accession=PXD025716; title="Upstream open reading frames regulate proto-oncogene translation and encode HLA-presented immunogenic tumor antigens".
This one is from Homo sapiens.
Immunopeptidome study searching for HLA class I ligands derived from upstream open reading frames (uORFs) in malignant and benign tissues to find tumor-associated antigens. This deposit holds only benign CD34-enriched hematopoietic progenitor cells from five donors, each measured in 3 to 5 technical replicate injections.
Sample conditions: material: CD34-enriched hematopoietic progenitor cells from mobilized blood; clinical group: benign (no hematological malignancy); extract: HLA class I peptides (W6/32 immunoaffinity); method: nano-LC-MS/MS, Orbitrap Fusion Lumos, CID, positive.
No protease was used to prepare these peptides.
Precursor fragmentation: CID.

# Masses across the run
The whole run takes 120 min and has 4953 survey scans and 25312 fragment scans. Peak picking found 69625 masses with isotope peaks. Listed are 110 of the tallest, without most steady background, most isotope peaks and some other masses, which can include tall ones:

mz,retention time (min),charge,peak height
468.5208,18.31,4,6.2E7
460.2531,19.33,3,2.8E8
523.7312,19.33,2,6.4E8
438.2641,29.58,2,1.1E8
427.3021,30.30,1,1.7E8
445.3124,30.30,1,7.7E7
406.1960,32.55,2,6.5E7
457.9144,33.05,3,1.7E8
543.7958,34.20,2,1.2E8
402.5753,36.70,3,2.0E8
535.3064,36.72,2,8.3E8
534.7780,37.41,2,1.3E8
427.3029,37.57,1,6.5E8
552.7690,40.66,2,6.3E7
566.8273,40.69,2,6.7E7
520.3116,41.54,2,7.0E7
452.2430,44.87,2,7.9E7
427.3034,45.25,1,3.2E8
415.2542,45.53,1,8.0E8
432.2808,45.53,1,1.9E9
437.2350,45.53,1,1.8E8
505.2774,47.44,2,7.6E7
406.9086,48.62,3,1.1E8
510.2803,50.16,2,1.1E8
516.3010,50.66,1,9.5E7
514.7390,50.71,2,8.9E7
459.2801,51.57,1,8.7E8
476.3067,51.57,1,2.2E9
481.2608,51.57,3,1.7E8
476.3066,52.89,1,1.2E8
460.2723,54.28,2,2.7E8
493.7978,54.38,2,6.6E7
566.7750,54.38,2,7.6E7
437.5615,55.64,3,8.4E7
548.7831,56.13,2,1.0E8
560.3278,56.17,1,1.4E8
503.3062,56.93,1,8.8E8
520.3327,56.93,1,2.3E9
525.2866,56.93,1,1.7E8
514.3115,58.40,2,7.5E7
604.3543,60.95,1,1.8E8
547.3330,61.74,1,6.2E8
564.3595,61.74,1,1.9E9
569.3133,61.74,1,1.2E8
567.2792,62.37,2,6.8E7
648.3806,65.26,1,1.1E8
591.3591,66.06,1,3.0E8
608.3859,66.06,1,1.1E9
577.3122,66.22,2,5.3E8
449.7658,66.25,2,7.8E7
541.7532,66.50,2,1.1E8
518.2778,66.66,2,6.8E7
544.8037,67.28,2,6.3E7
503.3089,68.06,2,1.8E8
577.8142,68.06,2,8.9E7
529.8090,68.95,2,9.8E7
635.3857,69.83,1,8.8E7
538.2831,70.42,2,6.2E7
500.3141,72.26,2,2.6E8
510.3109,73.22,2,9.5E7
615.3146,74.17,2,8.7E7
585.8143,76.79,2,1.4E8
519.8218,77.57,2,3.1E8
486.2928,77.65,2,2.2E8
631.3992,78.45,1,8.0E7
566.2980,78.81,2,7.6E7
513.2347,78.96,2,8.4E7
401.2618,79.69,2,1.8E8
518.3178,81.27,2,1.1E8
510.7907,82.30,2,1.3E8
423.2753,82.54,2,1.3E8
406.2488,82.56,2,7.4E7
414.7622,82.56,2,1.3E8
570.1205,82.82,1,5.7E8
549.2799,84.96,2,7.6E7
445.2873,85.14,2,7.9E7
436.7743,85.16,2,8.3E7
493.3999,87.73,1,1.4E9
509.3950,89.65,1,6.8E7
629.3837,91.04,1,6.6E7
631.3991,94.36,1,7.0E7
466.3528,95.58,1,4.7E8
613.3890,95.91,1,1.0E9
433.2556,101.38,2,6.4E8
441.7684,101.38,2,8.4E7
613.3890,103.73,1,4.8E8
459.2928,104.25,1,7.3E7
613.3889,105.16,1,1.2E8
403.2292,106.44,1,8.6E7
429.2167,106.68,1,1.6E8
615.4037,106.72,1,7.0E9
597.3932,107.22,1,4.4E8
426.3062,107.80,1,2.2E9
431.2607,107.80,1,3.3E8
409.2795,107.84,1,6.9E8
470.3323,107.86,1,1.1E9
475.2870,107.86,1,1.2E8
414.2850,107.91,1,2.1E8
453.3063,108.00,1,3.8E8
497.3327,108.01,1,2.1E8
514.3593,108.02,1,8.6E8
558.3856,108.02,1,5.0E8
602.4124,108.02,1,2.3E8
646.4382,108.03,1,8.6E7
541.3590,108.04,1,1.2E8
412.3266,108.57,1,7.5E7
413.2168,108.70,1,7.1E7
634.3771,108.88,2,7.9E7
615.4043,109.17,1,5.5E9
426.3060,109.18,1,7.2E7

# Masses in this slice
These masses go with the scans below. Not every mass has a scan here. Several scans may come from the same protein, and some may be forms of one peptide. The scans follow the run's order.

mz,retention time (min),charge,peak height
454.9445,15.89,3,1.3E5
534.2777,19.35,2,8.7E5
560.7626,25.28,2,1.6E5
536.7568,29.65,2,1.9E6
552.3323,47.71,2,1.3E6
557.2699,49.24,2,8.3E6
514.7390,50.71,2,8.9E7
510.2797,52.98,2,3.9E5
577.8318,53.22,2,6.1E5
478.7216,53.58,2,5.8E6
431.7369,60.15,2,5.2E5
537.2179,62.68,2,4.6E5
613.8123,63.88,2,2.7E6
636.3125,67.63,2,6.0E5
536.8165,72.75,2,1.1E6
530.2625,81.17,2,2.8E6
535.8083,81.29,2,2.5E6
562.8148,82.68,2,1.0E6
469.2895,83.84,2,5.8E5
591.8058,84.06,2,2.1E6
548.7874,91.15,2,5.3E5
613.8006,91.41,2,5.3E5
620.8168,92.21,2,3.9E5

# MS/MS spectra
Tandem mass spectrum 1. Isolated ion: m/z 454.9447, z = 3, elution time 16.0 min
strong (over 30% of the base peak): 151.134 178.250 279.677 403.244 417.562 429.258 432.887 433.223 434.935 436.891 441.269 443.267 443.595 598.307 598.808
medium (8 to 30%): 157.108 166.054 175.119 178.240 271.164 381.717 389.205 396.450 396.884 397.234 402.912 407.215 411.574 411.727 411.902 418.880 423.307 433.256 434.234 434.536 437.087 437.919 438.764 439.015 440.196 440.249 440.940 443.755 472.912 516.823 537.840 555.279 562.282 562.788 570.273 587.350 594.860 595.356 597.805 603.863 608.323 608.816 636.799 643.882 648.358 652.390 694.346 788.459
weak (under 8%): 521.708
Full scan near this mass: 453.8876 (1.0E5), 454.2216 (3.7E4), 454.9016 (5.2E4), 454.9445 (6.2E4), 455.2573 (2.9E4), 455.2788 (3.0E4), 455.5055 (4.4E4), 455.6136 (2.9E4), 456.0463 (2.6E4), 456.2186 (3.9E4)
Likeliest peptide: RRIHLELRNR
Probability: 0.90
Source protein: Acidic leucine-rich nuclear phosphoprotein 32 family member B (ANP32B, Q92688) (or a close relative)
Peaks accounted for:
157.108 → b2(2+)
175.119 → y1
271.164 → y4-NH3(2+)
279.677 → y4(2+)
402.912 → y9(3+)
403.244 → b6(2+)
537.840 → b8(2+)
594.860 → b9(2+)
595.356 → y9-NH3(2+)
603.863 → y9(2+)
788.459 → b6-NH3

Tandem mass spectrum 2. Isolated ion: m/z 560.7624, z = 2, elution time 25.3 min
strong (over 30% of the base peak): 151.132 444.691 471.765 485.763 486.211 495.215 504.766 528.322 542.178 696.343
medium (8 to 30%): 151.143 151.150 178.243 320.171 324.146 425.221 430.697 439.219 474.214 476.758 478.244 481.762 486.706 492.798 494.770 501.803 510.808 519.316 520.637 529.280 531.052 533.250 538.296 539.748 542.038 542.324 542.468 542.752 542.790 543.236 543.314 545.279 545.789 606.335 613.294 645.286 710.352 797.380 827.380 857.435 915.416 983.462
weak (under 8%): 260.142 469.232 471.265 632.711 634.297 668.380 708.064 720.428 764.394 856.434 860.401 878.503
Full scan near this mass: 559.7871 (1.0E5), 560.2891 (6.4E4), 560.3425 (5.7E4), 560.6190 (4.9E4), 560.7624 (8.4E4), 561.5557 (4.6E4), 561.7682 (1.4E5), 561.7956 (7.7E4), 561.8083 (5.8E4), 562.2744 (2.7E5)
Likeliest peptide: HWSPHNETI
Probability: 0.99
Source protein: Histone-binding protein RBBP7 (RBBP7, Q16576)
Peaks accounted for:
324.146 → b2
444.691 → b7(2+)
486.211 → b8-H2O(2+)
486.706 → b8-NH3(2+)
495.215 → b8(2+)
613.294 → y5
645.286 → b5
710.352 → y6
797.380 → y7
983.462 → y8

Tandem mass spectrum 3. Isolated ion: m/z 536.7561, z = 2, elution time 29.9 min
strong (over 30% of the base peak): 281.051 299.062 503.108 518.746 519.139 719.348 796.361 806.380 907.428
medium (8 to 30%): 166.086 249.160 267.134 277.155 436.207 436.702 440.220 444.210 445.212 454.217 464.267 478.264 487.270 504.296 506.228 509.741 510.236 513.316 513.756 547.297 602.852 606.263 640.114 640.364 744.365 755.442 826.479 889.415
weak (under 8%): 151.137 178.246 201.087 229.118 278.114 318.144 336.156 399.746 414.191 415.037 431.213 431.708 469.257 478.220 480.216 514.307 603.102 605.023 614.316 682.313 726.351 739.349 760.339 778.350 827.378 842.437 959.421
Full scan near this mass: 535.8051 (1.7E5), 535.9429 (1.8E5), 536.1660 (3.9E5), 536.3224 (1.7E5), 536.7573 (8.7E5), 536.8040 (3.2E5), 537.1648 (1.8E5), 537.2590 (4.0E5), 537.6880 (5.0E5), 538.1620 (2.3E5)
Likeliest peptide: unassigned

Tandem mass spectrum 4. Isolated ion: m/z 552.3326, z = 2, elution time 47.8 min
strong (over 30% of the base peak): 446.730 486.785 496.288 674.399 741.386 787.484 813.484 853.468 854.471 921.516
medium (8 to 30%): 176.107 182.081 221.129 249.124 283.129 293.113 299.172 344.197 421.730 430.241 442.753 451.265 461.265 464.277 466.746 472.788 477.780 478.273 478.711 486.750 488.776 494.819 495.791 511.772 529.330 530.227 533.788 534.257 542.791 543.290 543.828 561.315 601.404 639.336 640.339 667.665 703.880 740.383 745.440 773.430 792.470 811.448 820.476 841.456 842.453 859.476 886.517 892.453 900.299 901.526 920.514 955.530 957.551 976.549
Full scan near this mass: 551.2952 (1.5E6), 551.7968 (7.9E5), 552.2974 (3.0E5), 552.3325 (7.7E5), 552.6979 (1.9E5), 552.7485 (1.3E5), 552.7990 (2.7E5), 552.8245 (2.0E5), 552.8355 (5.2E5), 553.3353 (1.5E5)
Likeliest peptide: KRFEIINAI
Probability: 0.99
Source protein: Nucleosome assembly protein 1-like 1 (NAP1L1, P55209)
Peaks accounted for:
299.172 → y3-H2O
442.753 → b7-NH3(2+)
451.265 → b7(2+)
477.780 → b8-H2O(2+)
478.273 → b8-NH3(2+)
486.785 → b8(2+)
561.315 → b4
674.399 → b5
787.484 → b6
901.526 → b7
955.530 → b8-NH3
957.551 → y8-H2O
Likely also present: FTITKTVEY (2+, m/z 551.30): y1 182.081, b2 249.124, y5 639.336, y6 740.383, y7 853.468, b8 920.514

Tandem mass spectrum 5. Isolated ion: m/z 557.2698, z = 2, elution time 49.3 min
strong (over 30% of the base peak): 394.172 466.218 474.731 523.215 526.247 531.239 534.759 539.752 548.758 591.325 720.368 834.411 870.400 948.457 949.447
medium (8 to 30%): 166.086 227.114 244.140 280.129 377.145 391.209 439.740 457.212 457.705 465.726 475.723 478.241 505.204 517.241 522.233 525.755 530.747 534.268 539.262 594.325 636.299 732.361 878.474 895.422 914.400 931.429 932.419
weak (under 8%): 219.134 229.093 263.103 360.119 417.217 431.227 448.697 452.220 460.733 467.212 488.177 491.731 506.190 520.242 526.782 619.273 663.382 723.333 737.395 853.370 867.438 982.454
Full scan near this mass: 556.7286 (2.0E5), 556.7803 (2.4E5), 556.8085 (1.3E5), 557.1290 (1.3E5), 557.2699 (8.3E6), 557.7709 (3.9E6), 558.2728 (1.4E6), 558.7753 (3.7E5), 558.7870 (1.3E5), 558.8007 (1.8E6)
Likeliest peptide: SRFSLENNF
Probability: 0.99
Source protein: Signal transducer and activator of transcription 1-alpha/beta (STAT1, P42224)
Peaks accounted for:
166.086 → y1
227.114 → b2-NH3
229.093 → int. NN
244.140 → b2
263.103 → y2-NH3
280.129 → y2
377.145 → y3-NH3
391.209 → b3
394.172 → y3
465.726 → b8-H2O(2+)
466.218 → b8-NH3(2+)
474.731 → b8(2+)
478.241 → b4
505.204 → y4-H2O
506.190 → y4-NH3
523.215 → y4
548.758 → parent-NH3(2+)
591.325 → b5
619.273 → y5-NH3
636.299 → y5
720.368 → b6
723.333 → y6
834.411 → b7
853.370 → y7-NH3
870.400 → y7
931.429 → b8-NH3
948.457 → b8

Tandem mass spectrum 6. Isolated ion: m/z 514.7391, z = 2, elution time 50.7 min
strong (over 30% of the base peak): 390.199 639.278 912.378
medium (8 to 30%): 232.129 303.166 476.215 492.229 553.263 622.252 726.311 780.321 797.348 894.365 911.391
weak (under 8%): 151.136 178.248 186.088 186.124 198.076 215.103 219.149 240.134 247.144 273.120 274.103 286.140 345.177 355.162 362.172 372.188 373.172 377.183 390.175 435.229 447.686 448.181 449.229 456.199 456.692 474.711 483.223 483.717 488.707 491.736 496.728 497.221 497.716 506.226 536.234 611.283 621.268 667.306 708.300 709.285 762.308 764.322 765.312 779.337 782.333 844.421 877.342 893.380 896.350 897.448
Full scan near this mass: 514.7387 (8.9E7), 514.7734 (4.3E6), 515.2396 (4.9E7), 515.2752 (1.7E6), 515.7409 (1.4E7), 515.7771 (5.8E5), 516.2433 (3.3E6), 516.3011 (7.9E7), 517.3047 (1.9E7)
Likeliest peptide: VFDNYSANV
Probability: 0.99
Source protein: Ras-related C3 botulinum toxin substrate 2 (RAC2, P15153) (or a close relative)
Peaks accounted for:
186.088 → int. AN
215.103 → y2-NH3
219.149 → a2
232.129 → y2
247.144 → b2
273.120 → int. SAN
286.140 → y3-NH3
303.166 → y3
362.172 → b3
372.188 → y4-H2O
373.172 → y4-NH3
390.199 → y4
476.215 → b4
506.226 → parent-NH3(2+)
536.234 → y5-NH3
553.263 → y5
611.283 → a5
621.268 → b5-H2O
622.252 → b5-NH3
639.278 → b5
667.306 → y6
708.300 → b6-H2O
709.285 → b6-NH3
726.311 → b6
764.322 → y7-H2O
765.312 → y7-NH3
779.337 → b7-H2O
780.321 → b7-NH3
782.333 → y7
797.348 → b7
893.380 → b8-H2O
894.365 → b8-NH3
911.391 → b8
912.378 → y8-NH3

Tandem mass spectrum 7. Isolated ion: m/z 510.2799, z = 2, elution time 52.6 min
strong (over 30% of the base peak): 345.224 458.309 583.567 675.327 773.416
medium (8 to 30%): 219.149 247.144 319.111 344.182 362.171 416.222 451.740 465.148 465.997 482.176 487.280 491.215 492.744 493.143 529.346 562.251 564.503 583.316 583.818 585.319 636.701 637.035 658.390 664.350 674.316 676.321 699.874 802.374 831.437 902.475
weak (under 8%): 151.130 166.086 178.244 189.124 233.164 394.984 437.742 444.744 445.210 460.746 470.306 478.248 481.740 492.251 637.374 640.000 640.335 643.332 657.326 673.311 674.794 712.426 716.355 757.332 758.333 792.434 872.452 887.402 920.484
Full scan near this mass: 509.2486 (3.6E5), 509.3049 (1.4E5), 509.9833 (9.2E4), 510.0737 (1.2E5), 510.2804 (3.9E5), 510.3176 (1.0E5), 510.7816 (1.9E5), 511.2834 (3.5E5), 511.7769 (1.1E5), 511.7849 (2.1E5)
Likeliest peptide: VFDEAIRAV
Probability: 0.99
Source protein: Ras-related C3 botulinum toxin substrate 2 (RAC2, P15153) (or a close relative)
Peaks accounted for:
189.124 → y2
219.149 → a2
247.144 → b2
345.224 → y3
362.171 → b3
416.222 → b7(2+)
451.740 → b8(2+)
458.309 → y4
460.746 → y8(2+)
491.215 → b4
529.346 → y5
562.251 → b5
657.326 → b6-H2O
658.390 → y6
773.416 → y7
831.437 → b7
902.475 → b8
920.484 → y8

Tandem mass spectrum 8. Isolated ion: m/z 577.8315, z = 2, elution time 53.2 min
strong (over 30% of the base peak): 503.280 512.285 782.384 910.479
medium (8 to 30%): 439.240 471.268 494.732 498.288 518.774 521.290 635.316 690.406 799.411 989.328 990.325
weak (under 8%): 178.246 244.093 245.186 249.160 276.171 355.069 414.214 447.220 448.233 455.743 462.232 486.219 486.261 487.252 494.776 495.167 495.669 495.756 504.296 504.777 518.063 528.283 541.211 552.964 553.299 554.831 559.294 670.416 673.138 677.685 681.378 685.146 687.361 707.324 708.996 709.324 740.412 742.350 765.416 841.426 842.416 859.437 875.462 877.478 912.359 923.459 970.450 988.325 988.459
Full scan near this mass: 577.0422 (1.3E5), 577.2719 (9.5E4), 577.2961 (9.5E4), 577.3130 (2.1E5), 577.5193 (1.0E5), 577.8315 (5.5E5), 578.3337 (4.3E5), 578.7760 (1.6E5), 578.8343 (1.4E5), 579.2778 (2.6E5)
Likeliest peptide: YRESVFKLL
Probability: 0.70
Source protein: Acidic leucine-rich nuclear phosphoprotein 32 family member B (ANP32B, Q92688), if the peptide is right
Peaks accounted for:
245.186 → y2
276.171 → int. FK
455.743 → b7(2+)
503.280 → b8-H2O(2+)
512.285 → b8(2+)
635.316 → b5
782.384 → b6
910.479 → b7

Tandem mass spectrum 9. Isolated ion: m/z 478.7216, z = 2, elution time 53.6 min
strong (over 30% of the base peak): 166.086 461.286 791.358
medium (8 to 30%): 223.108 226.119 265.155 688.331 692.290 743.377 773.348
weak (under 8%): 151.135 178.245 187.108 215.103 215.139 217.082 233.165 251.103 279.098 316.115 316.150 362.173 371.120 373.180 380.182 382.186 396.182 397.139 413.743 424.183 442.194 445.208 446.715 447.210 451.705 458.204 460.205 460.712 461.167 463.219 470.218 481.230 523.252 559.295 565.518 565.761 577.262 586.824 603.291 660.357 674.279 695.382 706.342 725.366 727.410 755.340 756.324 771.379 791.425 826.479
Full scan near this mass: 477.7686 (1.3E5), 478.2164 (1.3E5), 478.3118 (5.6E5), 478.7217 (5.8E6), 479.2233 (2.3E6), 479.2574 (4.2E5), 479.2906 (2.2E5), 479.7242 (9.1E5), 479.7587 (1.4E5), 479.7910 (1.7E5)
Likeliest peptide: SYPQTDVF
Probability: 0.99
Source protein: Ras-related C3 botulinum toxin substrate 2 (RAC2, P15153) (or a close relative)
Peaks accounted for:
166.086 → y1
187.108 → int. DV-CO
215.103 → int. DV
217.082 → int. TD
223.108 → a2
226.119 → int. PQ
251.103 → b2
265.155 → y2
316.150 → int. TDV
362.173 → y3-H2O
380.182 → y3
442.194 → int. PQTD
458.204 → b4-H2O
463.219 → y4-H2O
481.230 → y4
577.262 → b5
674.279 → b6-H2O
688.331 → y6-H2O
692.290 → b6
706.342 → y6
773.348 → b7-H2O
791.358 → b7

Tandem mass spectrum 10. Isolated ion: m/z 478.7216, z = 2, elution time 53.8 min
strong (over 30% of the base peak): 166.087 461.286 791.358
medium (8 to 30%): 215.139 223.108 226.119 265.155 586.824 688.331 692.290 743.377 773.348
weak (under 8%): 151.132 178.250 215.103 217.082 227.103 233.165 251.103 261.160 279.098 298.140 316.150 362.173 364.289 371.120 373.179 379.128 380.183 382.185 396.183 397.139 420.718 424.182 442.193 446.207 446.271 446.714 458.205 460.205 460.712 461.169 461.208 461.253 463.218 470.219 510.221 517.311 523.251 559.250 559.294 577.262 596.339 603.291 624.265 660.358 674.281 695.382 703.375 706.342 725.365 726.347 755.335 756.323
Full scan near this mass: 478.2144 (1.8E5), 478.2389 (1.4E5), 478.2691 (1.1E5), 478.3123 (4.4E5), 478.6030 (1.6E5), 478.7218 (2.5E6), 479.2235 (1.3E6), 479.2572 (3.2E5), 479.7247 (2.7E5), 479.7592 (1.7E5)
Same precursor as scan 9 and at about the same time. The peaks in common include that scan's b2, b5, b6, b7, y1, y2, y3 and y6.
Likeliest peptide: SYPQTDVF
Probability: 0.99
Source protein: Ras-related C3 botulinum toxin substrate 2 (RAC2, P15153) (or a close relative)
Peaks accounted for:
166.087 → y1
215.103 → int. DV
217.082 → int. TD
223.108 → a2
226.119 → int. PQ
251.103 → b2
265.155 → y2
298.140 → int. TDV-H2O
316.150 → int. TDV
362.173 → y3-H2O
380.183 → y3
442.193 → int. PQTD
458.205 → b4-H2O
463.218 → y4-H2O
559.250 → b5-H2O
577.262 → b5
674.281 → b6-H2O
688.331 → y6-H2O
692.290 → b6
706.342 → y6
773.348 → b7-H2O
791.358 → b7

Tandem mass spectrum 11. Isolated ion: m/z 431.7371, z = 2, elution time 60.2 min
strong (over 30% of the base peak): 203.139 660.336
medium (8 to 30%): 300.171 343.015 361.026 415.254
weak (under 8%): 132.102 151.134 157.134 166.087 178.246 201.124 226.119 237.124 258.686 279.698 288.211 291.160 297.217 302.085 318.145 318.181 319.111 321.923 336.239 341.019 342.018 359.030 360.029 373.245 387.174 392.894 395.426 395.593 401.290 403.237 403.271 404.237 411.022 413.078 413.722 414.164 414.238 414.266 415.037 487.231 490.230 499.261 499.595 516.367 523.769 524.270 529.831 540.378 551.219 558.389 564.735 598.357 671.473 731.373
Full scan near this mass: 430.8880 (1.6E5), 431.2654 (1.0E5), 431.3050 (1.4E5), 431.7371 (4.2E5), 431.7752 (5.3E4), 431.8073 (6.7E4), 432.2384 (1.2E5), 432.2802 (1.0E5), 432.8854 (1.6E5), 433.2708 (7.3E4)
Likeliest peptide: TYPQGLAL
Probability: 0.65
Alternative assignments: NFIDGLAI - 0.05
More than one peptide fits the precursor and some of the fragments.
Source protein: Ras-related C3 botulinum toxin substrate 2 (RAC2, P15153), if the peptide is right
Fragments explained for the first candidate:
132.102 → y1
203.139 → y2
226.119 → int. PQ
237.124 → a2
373.245 → y4
490.230 → b4
598.357 → y6
660.336 → b6
731.373 → b7

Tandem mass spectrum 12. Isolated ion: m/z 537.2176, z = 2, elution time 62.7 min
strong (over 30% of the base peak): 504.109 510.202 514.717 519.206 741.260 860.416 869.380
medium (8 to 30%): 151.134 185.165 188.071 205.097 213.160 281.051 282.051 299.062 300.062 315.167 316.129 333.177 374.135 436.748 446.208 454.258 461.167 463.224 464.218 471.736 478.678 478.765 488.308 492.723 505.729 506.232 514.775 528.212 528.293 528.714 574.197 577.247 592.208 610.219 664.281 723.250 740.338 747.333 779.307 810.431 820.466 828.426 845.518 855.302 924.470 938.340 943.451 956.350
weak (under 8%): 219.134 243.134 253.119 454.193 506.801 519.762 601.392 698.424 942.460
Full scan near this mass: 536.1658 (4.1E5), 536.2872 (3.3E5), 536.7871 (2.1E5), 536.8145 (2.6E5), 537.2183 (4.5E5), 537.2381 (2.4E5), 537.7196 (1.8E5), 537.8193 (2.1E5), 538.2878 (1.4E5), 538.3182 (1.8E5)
Likeliest peptide: EFDSMMNTV
Probability: 0.99
Source protein: Signal transducer and activator of transcription 1-alpha/beta (STAT1, P42224)
Peaks accounted for:
219.134 → y2
315.167 → y3-H2O
333.177 → y3
374.135 → b3-H2O
446.208 → y4-H2O
461.167 → b4-H2O
464.218 → y4
528.212 → parent-H2O(2+)
577.247 → y5-H2O
592.208 → b5-H2O
610.219 → b5
664.281 → y6-H2O
723.250 → b6-H2O
741.260 → b6
779.307 → y7-H2O
855.302 → b7
938.340 → b8-H2O
956.350 → b8

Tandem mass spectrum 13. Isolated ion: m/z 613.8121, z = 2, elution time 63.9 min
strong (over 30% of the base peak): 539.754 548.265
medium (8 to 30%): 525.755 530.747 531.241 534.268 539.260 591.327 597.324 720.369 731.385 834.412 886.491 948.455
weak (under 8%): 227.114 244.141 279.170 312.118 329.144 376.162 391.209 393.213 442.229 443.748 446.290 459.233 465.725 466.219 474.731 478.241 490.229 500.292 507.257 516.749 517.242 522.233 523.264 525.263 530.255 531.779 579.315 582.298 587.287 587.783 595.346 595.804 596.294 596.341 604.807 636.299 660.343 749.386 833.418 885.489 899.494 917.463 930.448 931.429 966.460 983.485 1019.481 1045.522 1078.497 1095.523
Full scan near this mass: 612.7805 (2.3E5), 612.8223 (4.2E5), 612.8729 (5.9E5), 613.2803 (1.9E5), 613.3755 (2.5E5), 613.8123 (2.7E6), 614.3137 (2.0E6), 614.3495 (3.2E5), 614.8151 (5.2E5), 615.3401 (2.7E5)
Relative to scan 5, the neutral mass is about 113.08 Da heavier. The peaks in common include scan 5's b2, b3, b4, b5, b6, b7, b8 and b8(2+). Shifted by that mass: scan 5's y1 to 279.170 (y2 here), y2 to 393.213 (y3 here), y3 to 507.257 (y4 here), y4 to 636.299 (y5 here), y5 to 749.386 (y6 here).
Likeliest peptide: SRFSLENNFL
Probability: 0.99
Source protein: Signal transducer and activator of transcription 1-alpha/beta (STAT1, P42224)
Peaks accounted for:
227.114 → b2-NH3
244.141 → b2
279.170 → y2
376.162 → int. NNF
391.209 → b3
393.213 → y3
465.725 → b8-H2O(2+)
466.219 → b8-NH3(2+)
474.731 → b8(2+)
478.241 → b4
490.229 → y4-NH3
507.257 → y4
539.260 → b9-H2O(2+)
539.754 → b9-NH3(2+)
548.265 → b9(2+)
591.327 → b5
604.807 → parent-H2O(2+)
636.299 → y5
720.369 → b6
749.386 → y6
834.412 → b7
930.448 → b8-H2O
931.429 → b8-NH3
948.455 → b8
966.460 → y8-NH3
983.485 → y8
1078.497 → b9-NH3
1095.523 → b9
Likely also present: RQFDLAWQY (2+, m/z 613.80): b5 660.343, b6 731.385, b7 917.463, b8 1045.522

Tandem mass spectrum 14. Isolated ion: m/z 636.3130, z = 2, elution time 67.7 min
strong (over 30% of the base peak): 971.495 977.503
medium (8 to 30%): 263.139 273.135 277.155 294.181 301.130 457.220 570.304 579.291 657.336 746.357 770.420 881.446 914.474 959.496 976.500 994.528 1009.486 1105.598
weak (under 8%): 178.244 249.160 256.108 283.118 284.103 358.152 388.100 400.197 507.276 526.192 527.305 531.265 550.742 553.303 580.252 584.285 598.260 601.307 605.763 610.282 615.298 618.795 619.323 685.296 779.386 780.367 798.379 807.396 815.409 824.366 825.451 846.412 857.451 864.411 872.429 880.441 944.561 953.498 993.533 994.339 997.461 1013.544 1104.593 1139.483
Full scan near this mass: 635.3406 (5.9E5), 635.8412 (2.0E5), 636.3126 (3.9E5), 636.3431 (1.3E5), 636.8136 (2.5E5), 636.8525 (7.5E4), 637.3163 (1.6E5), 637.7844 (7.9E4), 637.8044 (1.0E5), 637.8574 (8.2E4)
Likeliest peptide: NWGGSLSLGHPF
Probability: 0.99
Source protein: Trifunctional enzyme subunit beta, mitochondrial (HADHB, P55084)
Peaks accounted for:
263.139 → y2
273.135 → a2
283.118 → b2-H2O
284.103 → b2-NH3
301.130 → b2
358.152 → b3
400.197 → y3
457.220 → y4
570.304 → y5
579.291 → y11(2+)
598.260 → b6-NH3
657.336 → y6
685.296 → b7-NH3
770.420 → y7
798.379 → b8-NH3
815.409 → b8
857.451 → y8
872.429 → b9
914.474 → y9
971.495 → y10
1009.486 → b10

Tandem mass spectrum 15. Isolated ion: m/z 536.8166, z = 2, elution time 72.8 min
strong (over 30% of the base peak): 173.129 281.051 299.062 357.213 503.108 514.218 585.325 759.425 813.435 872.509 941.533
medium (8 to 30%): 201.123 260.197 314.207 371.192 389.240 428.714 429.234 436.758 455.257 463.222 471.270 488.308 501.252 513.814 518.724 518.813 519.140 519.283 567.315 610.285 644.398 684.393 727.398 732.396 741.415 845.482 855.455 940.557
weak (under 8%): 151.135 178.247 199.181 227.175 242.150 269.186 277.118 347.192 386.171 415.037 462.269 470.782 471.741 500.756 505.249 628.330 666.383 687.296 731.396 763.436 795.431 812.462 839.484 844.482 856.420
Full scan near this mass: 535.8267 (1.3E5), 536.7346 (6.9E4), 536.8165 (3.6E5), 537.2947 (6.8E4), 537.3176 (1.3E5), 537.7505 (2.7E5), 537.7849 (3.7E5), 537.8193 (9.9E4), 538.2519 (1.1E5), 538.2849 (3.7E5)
Likeliest peptide: SLLDGVVEKL
Probability: 0.99
Source protein: E3 ubiquitin-protein transferase MAEA (MAEA, Q7L5Y9)
Peaks accounted for:
173.129 → a2
199.181 → int. LL-CO
201.123 → b2
227.175 → int. LL
260.197 → y2
314.207 → b3
357.213 → int. VEK
371.192 → int. DGVV
389.240 → y3
429.234 → b4
436.758 → y8(2+)
462.269 → b9-H2O(2+)
471.270 → b9(2+)
488.308 → y4
567.315 → b6-H2O
585.325 → b6
644.398 → y6
666.383 → b7-H2O
684.393 → b7
741.415 → y7-H2O
759.425 → y7
795.431 → b8-H2O
813.435 → b8
872.509 → y8
941.533 → b9

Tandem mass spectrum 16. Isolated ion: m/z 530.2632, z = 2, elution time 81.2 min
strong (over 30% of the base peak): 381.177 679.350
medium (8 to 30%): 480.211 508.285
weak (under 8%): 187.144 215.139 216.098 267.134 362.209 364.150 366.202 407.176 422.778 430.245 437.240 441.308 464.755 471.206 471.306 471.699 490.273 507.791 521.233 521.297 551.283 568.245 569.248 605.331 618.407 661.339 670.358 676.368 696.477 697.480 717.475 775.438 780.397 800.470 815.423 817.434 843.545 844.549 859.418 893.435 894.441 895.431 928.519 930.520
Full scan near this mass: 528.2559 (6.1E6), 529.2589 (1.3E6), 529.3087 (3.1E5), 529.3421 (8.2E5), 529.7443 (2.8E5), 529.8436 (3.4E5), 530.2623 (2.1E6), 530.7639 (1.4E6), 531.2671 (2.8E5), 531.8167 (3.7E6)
Likeliest peptide: MYTLGITNF
Probability: 0.98
Source protein: Actin-related protein 2/3 complex subunit 3 (ARPC3, O15145)
Peaks accounted for:
187.144 → int. TL-CO
215.139 → int. TL
216.098 → int. TN
364.150 → y3-NH3
381.177 → y3
551.283 → y5
661.339 → b6-H2O
679.350 → b6
780.397 → b7
894.441 → b8

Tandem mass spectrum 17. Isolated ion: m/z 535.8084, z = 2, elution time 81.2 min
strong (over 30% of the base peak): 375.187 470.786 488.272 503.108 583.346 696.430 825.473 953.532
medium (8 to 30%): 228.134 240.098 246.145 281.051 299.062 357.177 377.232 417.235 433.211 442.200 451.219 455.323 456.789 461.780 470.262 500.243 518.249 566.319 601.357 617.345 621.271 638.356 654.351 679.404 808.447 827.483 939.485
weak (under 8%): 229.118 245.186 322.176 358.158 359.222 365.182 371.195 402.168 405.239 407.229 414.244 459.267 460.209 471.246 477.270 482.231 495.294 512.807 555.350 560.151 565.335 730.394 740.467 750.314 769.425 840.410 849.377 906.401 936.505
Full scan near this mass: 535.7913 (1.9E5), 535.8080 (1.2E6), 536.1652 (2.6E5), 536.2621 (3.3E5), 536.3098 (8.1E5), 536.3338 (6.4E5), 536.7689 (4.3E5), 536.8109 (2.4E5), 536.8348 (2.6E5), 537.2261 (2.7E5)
Likeliest peptide: LLNEILEQV
Probability: 0.99
Source protein: Condensin complex subunit 3 (NCAPG, Q9BPX3)
Peaks accounted for:
228.134 → y2-H2O
229.118 → y2-NH3
246.145 → y2
357.177 → y3-H2O
358.158 → y3-NH3
371.195 → int. LEQ
375.187 → y3
470.262 → b4
471.246 → y4-NH3
488.272 → y4
555.350 → a5
565.335 → b5-H2O
566.319 → b5-NH3
583.346 → b5
601.357 → y5
679.404 → b6-NH3
696.430 → b6
730.394 → y6
808.447 → b7-NH3
825.473 → b7
936.505 → b8-NH3
953.532 → b8

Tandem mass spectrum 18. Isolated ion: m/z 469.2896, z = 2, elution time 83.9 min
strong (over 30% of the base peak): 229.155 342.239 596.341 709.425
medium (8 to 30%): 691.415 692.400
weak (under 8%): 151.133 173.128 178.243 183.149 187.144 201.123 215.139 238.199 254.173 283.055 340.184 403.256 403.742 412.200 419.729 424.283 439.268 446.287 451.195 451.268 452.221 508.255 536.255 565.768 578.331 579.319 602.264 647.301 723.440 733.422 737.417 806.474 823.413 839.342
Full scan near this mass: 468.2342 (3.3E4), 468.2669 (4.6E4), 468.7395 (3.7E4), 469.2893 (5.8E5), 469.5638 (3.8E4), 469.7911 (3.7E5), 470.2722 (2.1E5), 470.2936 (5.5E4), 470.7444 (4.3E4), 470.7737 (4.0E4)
Likeliest peptide: TLGPNLLPI
Probability: 0.95
Source protein: Complement C1r subcomponent (C1R, P00736)
Peaks accounted for:
187.144 → a2
215.139 → b2
229.155 → y2
342.239 → y3
578.331 → b6-H2O
579.319 → b6-NH3
596.341 → b6
691.415 → b7-H2O
692.400 → b7-NH3
709.425 → b7
723.440 → y7
806.474 → b8

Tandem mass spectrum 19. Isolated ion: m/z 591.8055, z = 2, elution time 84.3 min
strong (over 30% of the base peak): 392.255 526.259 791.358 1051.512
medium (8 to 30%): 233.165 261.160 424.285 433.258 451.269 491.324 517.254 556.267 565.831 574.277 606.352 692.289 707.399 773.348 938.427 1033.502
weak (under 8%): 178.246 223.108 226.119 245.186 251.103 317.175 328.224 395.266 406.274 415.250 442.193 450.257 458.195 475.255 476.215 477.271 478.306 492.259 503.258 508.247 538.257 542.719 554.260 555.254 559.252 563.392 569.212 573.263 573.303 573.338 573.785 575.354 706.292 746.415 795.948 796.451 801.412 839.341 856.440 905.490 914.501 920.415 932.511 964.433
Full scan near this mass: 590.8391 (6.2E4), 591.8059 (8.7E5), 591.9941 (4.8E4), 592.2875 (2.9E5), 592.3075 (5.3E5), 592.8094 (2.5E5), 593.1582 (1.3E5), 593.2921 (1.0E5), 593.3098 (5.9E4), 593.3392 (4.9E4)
Relative to scan 9, this peptide measures about 226.17 Da heavier. The peaks in common include that scan's b2, b6 and b7. Moved by the same mass: that scan's y1 to 392.255 (y3 here), y2 to 491.324 (y4 here), y3 to 606.352 (y5 here), y4 to 707.399 (y6 here), y6 to 932.511 (y8 here).
Likeliest peptide: SYPQTDVFLI
Probability: 0.99
Source protein: Ras-related C3 botulinum toxin substrate 2 (RAC2, P15153) (or a close relative)
Peaks accounted for:
223.108 → a2
226.119 → int. PQ
233.165 → int. FL-CO
245.186 → y2
251.103 → b2
261.160 → int. FL
392.255 → y3
442.193 → int. PQTD
475.255 → int. DVFL
476.215 → b4
491.324 → y4
559.252 → b5-H2O
606.352 → y5
692.289 → b6
707.399 → y6
773.348 → b7-H2O
791.358 → b7
914.501 → y8-H2O
920.415 → b8-H2O
932.511 → y8
938.427 → b8
1033.502 → b9-H2O
1051.512 → b9

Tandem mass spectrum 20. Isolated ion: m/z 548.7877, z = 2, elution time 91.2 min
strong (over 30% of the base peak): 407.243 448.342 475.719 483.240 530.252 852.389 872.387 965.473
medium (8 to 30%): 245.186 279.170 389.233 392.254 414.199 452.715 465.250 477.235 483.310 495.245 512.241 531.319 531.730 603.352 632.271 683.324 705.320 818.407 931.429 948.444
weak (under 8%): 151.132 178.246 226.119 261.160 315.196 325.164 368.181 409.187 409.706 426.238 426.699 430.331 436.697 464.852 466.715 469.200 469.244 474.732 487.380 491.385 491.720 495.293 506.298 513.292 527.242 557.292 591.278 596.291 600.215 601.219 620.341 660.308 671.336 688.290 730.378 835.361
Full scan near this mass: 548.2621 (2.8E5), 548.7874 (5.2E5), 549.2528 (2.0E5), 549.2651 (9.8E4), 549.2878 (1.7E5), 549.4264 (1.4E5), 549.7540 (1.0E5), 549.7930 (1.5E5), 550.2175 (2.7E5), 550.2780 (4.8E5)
Likeliest peptide: FSLENNFLL
Probability: 0.98
Source protein: Signal transducer and activator of transcription 1-alpha/beta (STAT1, P42224)
Peaks accounted for:
245.186 → y2
392.254 → y3
477.235 → b4
506.298 → y4
591.278 → b5
620.341 → y5
688.290 → b6-NH3
705.320 → b6
835.361 → b7-NH3
852.389 → b7
948.444 → b8-NH3
965.473 → b8

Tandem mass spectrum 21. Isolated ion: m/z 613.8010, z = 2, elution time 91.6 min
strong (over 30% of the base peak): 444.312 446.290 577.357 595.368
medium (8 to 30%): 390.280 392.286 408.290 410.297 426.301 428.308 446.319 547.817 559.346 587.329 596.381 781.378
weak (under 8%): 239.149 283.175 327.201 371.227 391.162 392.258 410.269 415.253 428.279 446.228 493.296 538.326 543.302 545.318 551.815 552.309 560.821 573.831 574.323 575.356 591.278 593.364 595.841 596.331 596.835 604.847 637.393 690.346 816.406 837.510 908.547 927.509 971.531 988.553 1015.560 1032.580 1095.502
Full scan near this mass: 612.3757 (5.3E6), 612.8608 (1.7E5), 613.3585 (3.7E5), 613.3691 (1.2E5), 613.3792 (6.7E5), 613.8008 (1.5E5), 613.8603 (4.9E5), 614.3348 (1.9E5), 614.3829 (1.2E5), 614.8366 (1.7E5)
Likeliest peptide: YLFDEIDQAL
Probability: 0.60
Source protein: Structural maintenance of chromosomes protein 3 (SMC3, Q9UQE7), if the peptide is right
Peaks accounted for:
446.228 → y4
781.378 → b6
1095.502 → b9

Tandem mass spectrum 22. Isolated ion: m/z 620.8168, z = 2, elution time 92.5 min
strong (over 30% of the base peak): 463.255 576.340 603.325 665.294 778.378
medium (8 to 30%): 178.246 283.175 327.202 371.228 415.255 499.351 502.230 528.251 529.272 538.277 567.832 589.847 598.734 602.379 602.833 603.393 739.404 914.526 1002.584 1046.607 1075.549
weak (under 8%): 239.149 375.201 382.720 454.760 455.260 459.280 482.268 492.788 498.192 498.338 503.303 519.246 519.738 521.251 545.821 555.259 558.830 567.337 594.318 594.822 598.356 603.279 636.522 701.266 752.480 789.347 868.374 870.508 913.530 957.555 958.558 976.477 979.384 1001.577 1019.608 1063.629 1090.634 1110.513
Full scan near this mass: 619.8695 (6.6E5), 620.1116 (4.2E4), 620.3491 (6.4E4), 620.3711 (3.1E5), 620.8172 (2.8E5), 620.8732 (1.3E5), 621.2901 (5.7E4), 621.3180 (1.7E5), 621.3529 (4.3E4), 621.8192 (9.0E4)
Likeliest peptide: AFPGEYIPTVF
Probability: 0.99
Source protein: Ras-related C3 botulinum toxin substrate 2 (RAC2, P15153) (or a close relative)
Peaks accounted for:
463.255 → y4
502.230 → b5
576.340 → y5
665.294 → b6
739.404 → y6
778.378 → b7
976.477 → b9
1075.549 → b10

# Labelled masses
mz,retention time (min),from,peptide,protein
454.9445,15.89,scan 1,RRIHLELRNR,ANP32B (or a close relative)
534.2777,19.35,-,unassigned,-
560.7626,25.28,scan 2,HWSPHNETI,RBBP7
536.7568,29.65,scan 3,unassigned,-
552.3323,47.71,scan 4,KRFEIINAI,NAP1L1
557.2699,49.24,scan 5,SRFSLENNF,STAT1
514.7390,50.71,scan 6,VFDNYSANV,RAC2 (or a close relative)
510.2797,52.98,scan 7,VFDEAIRAV,RAC2 (or a close relative)
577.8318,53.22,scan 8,YRESVFKLL (uncertain),"ANP32B, if the peptide is right"
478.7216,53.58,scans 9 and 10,SYPQTDVF,RAC2 (or a close relative)
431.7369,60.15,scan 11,TYPQGLAL (uncertain),"RAC2, if the peptide is right"
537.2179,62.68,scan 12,EFDSMMNTV,STAT1
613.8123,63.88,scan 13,SRFSLENNFL,STAT1
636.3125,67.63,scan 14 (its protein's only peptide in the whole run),NWGGSLSLGHPF,HADHB (rests on one peptide)
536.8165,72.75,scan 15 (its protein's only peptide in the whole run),SLLDGVVEKL,MAEA (rests on one peptide)
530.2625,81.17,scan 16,MYTLGITNF,ARPC3
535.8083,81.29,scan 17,LLNEILEQV,NCAPG
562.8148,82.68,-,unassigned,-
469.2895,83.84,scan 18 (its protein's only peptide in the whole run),TLGPNLLPI,C1R (rests on one peptide)
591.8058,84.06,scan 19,SYPQTDVFLI,RAC2 (or a close relative)
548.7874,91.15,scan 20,FSLENNFLL,STAT1
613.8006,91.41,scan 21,YLFDEIDQAL (uncertain),"SMC3, if the peptide is right"
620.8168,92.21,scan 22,AFPGEYIPTVF,RAC2 (or a close relative)

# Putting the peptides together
- Scans 5, 12, 13 and 20: 4 peptides of Signal transducer and activator of transcription 1-alpha/beta (STAT1, P42224). These scans cover residues 69-79 and 742-750 of its 750 residues.
- Scans 6, 7, 9, 10, 19 and 22: 5 peptides of Ras-related C3 botulinum toxin substrate 2 (RAC2, P15153). These scans cover residues 27-44, 71-80 and 168-176 of its 192 residues. Each could also come from a close relative. Scan 11 may belong here too.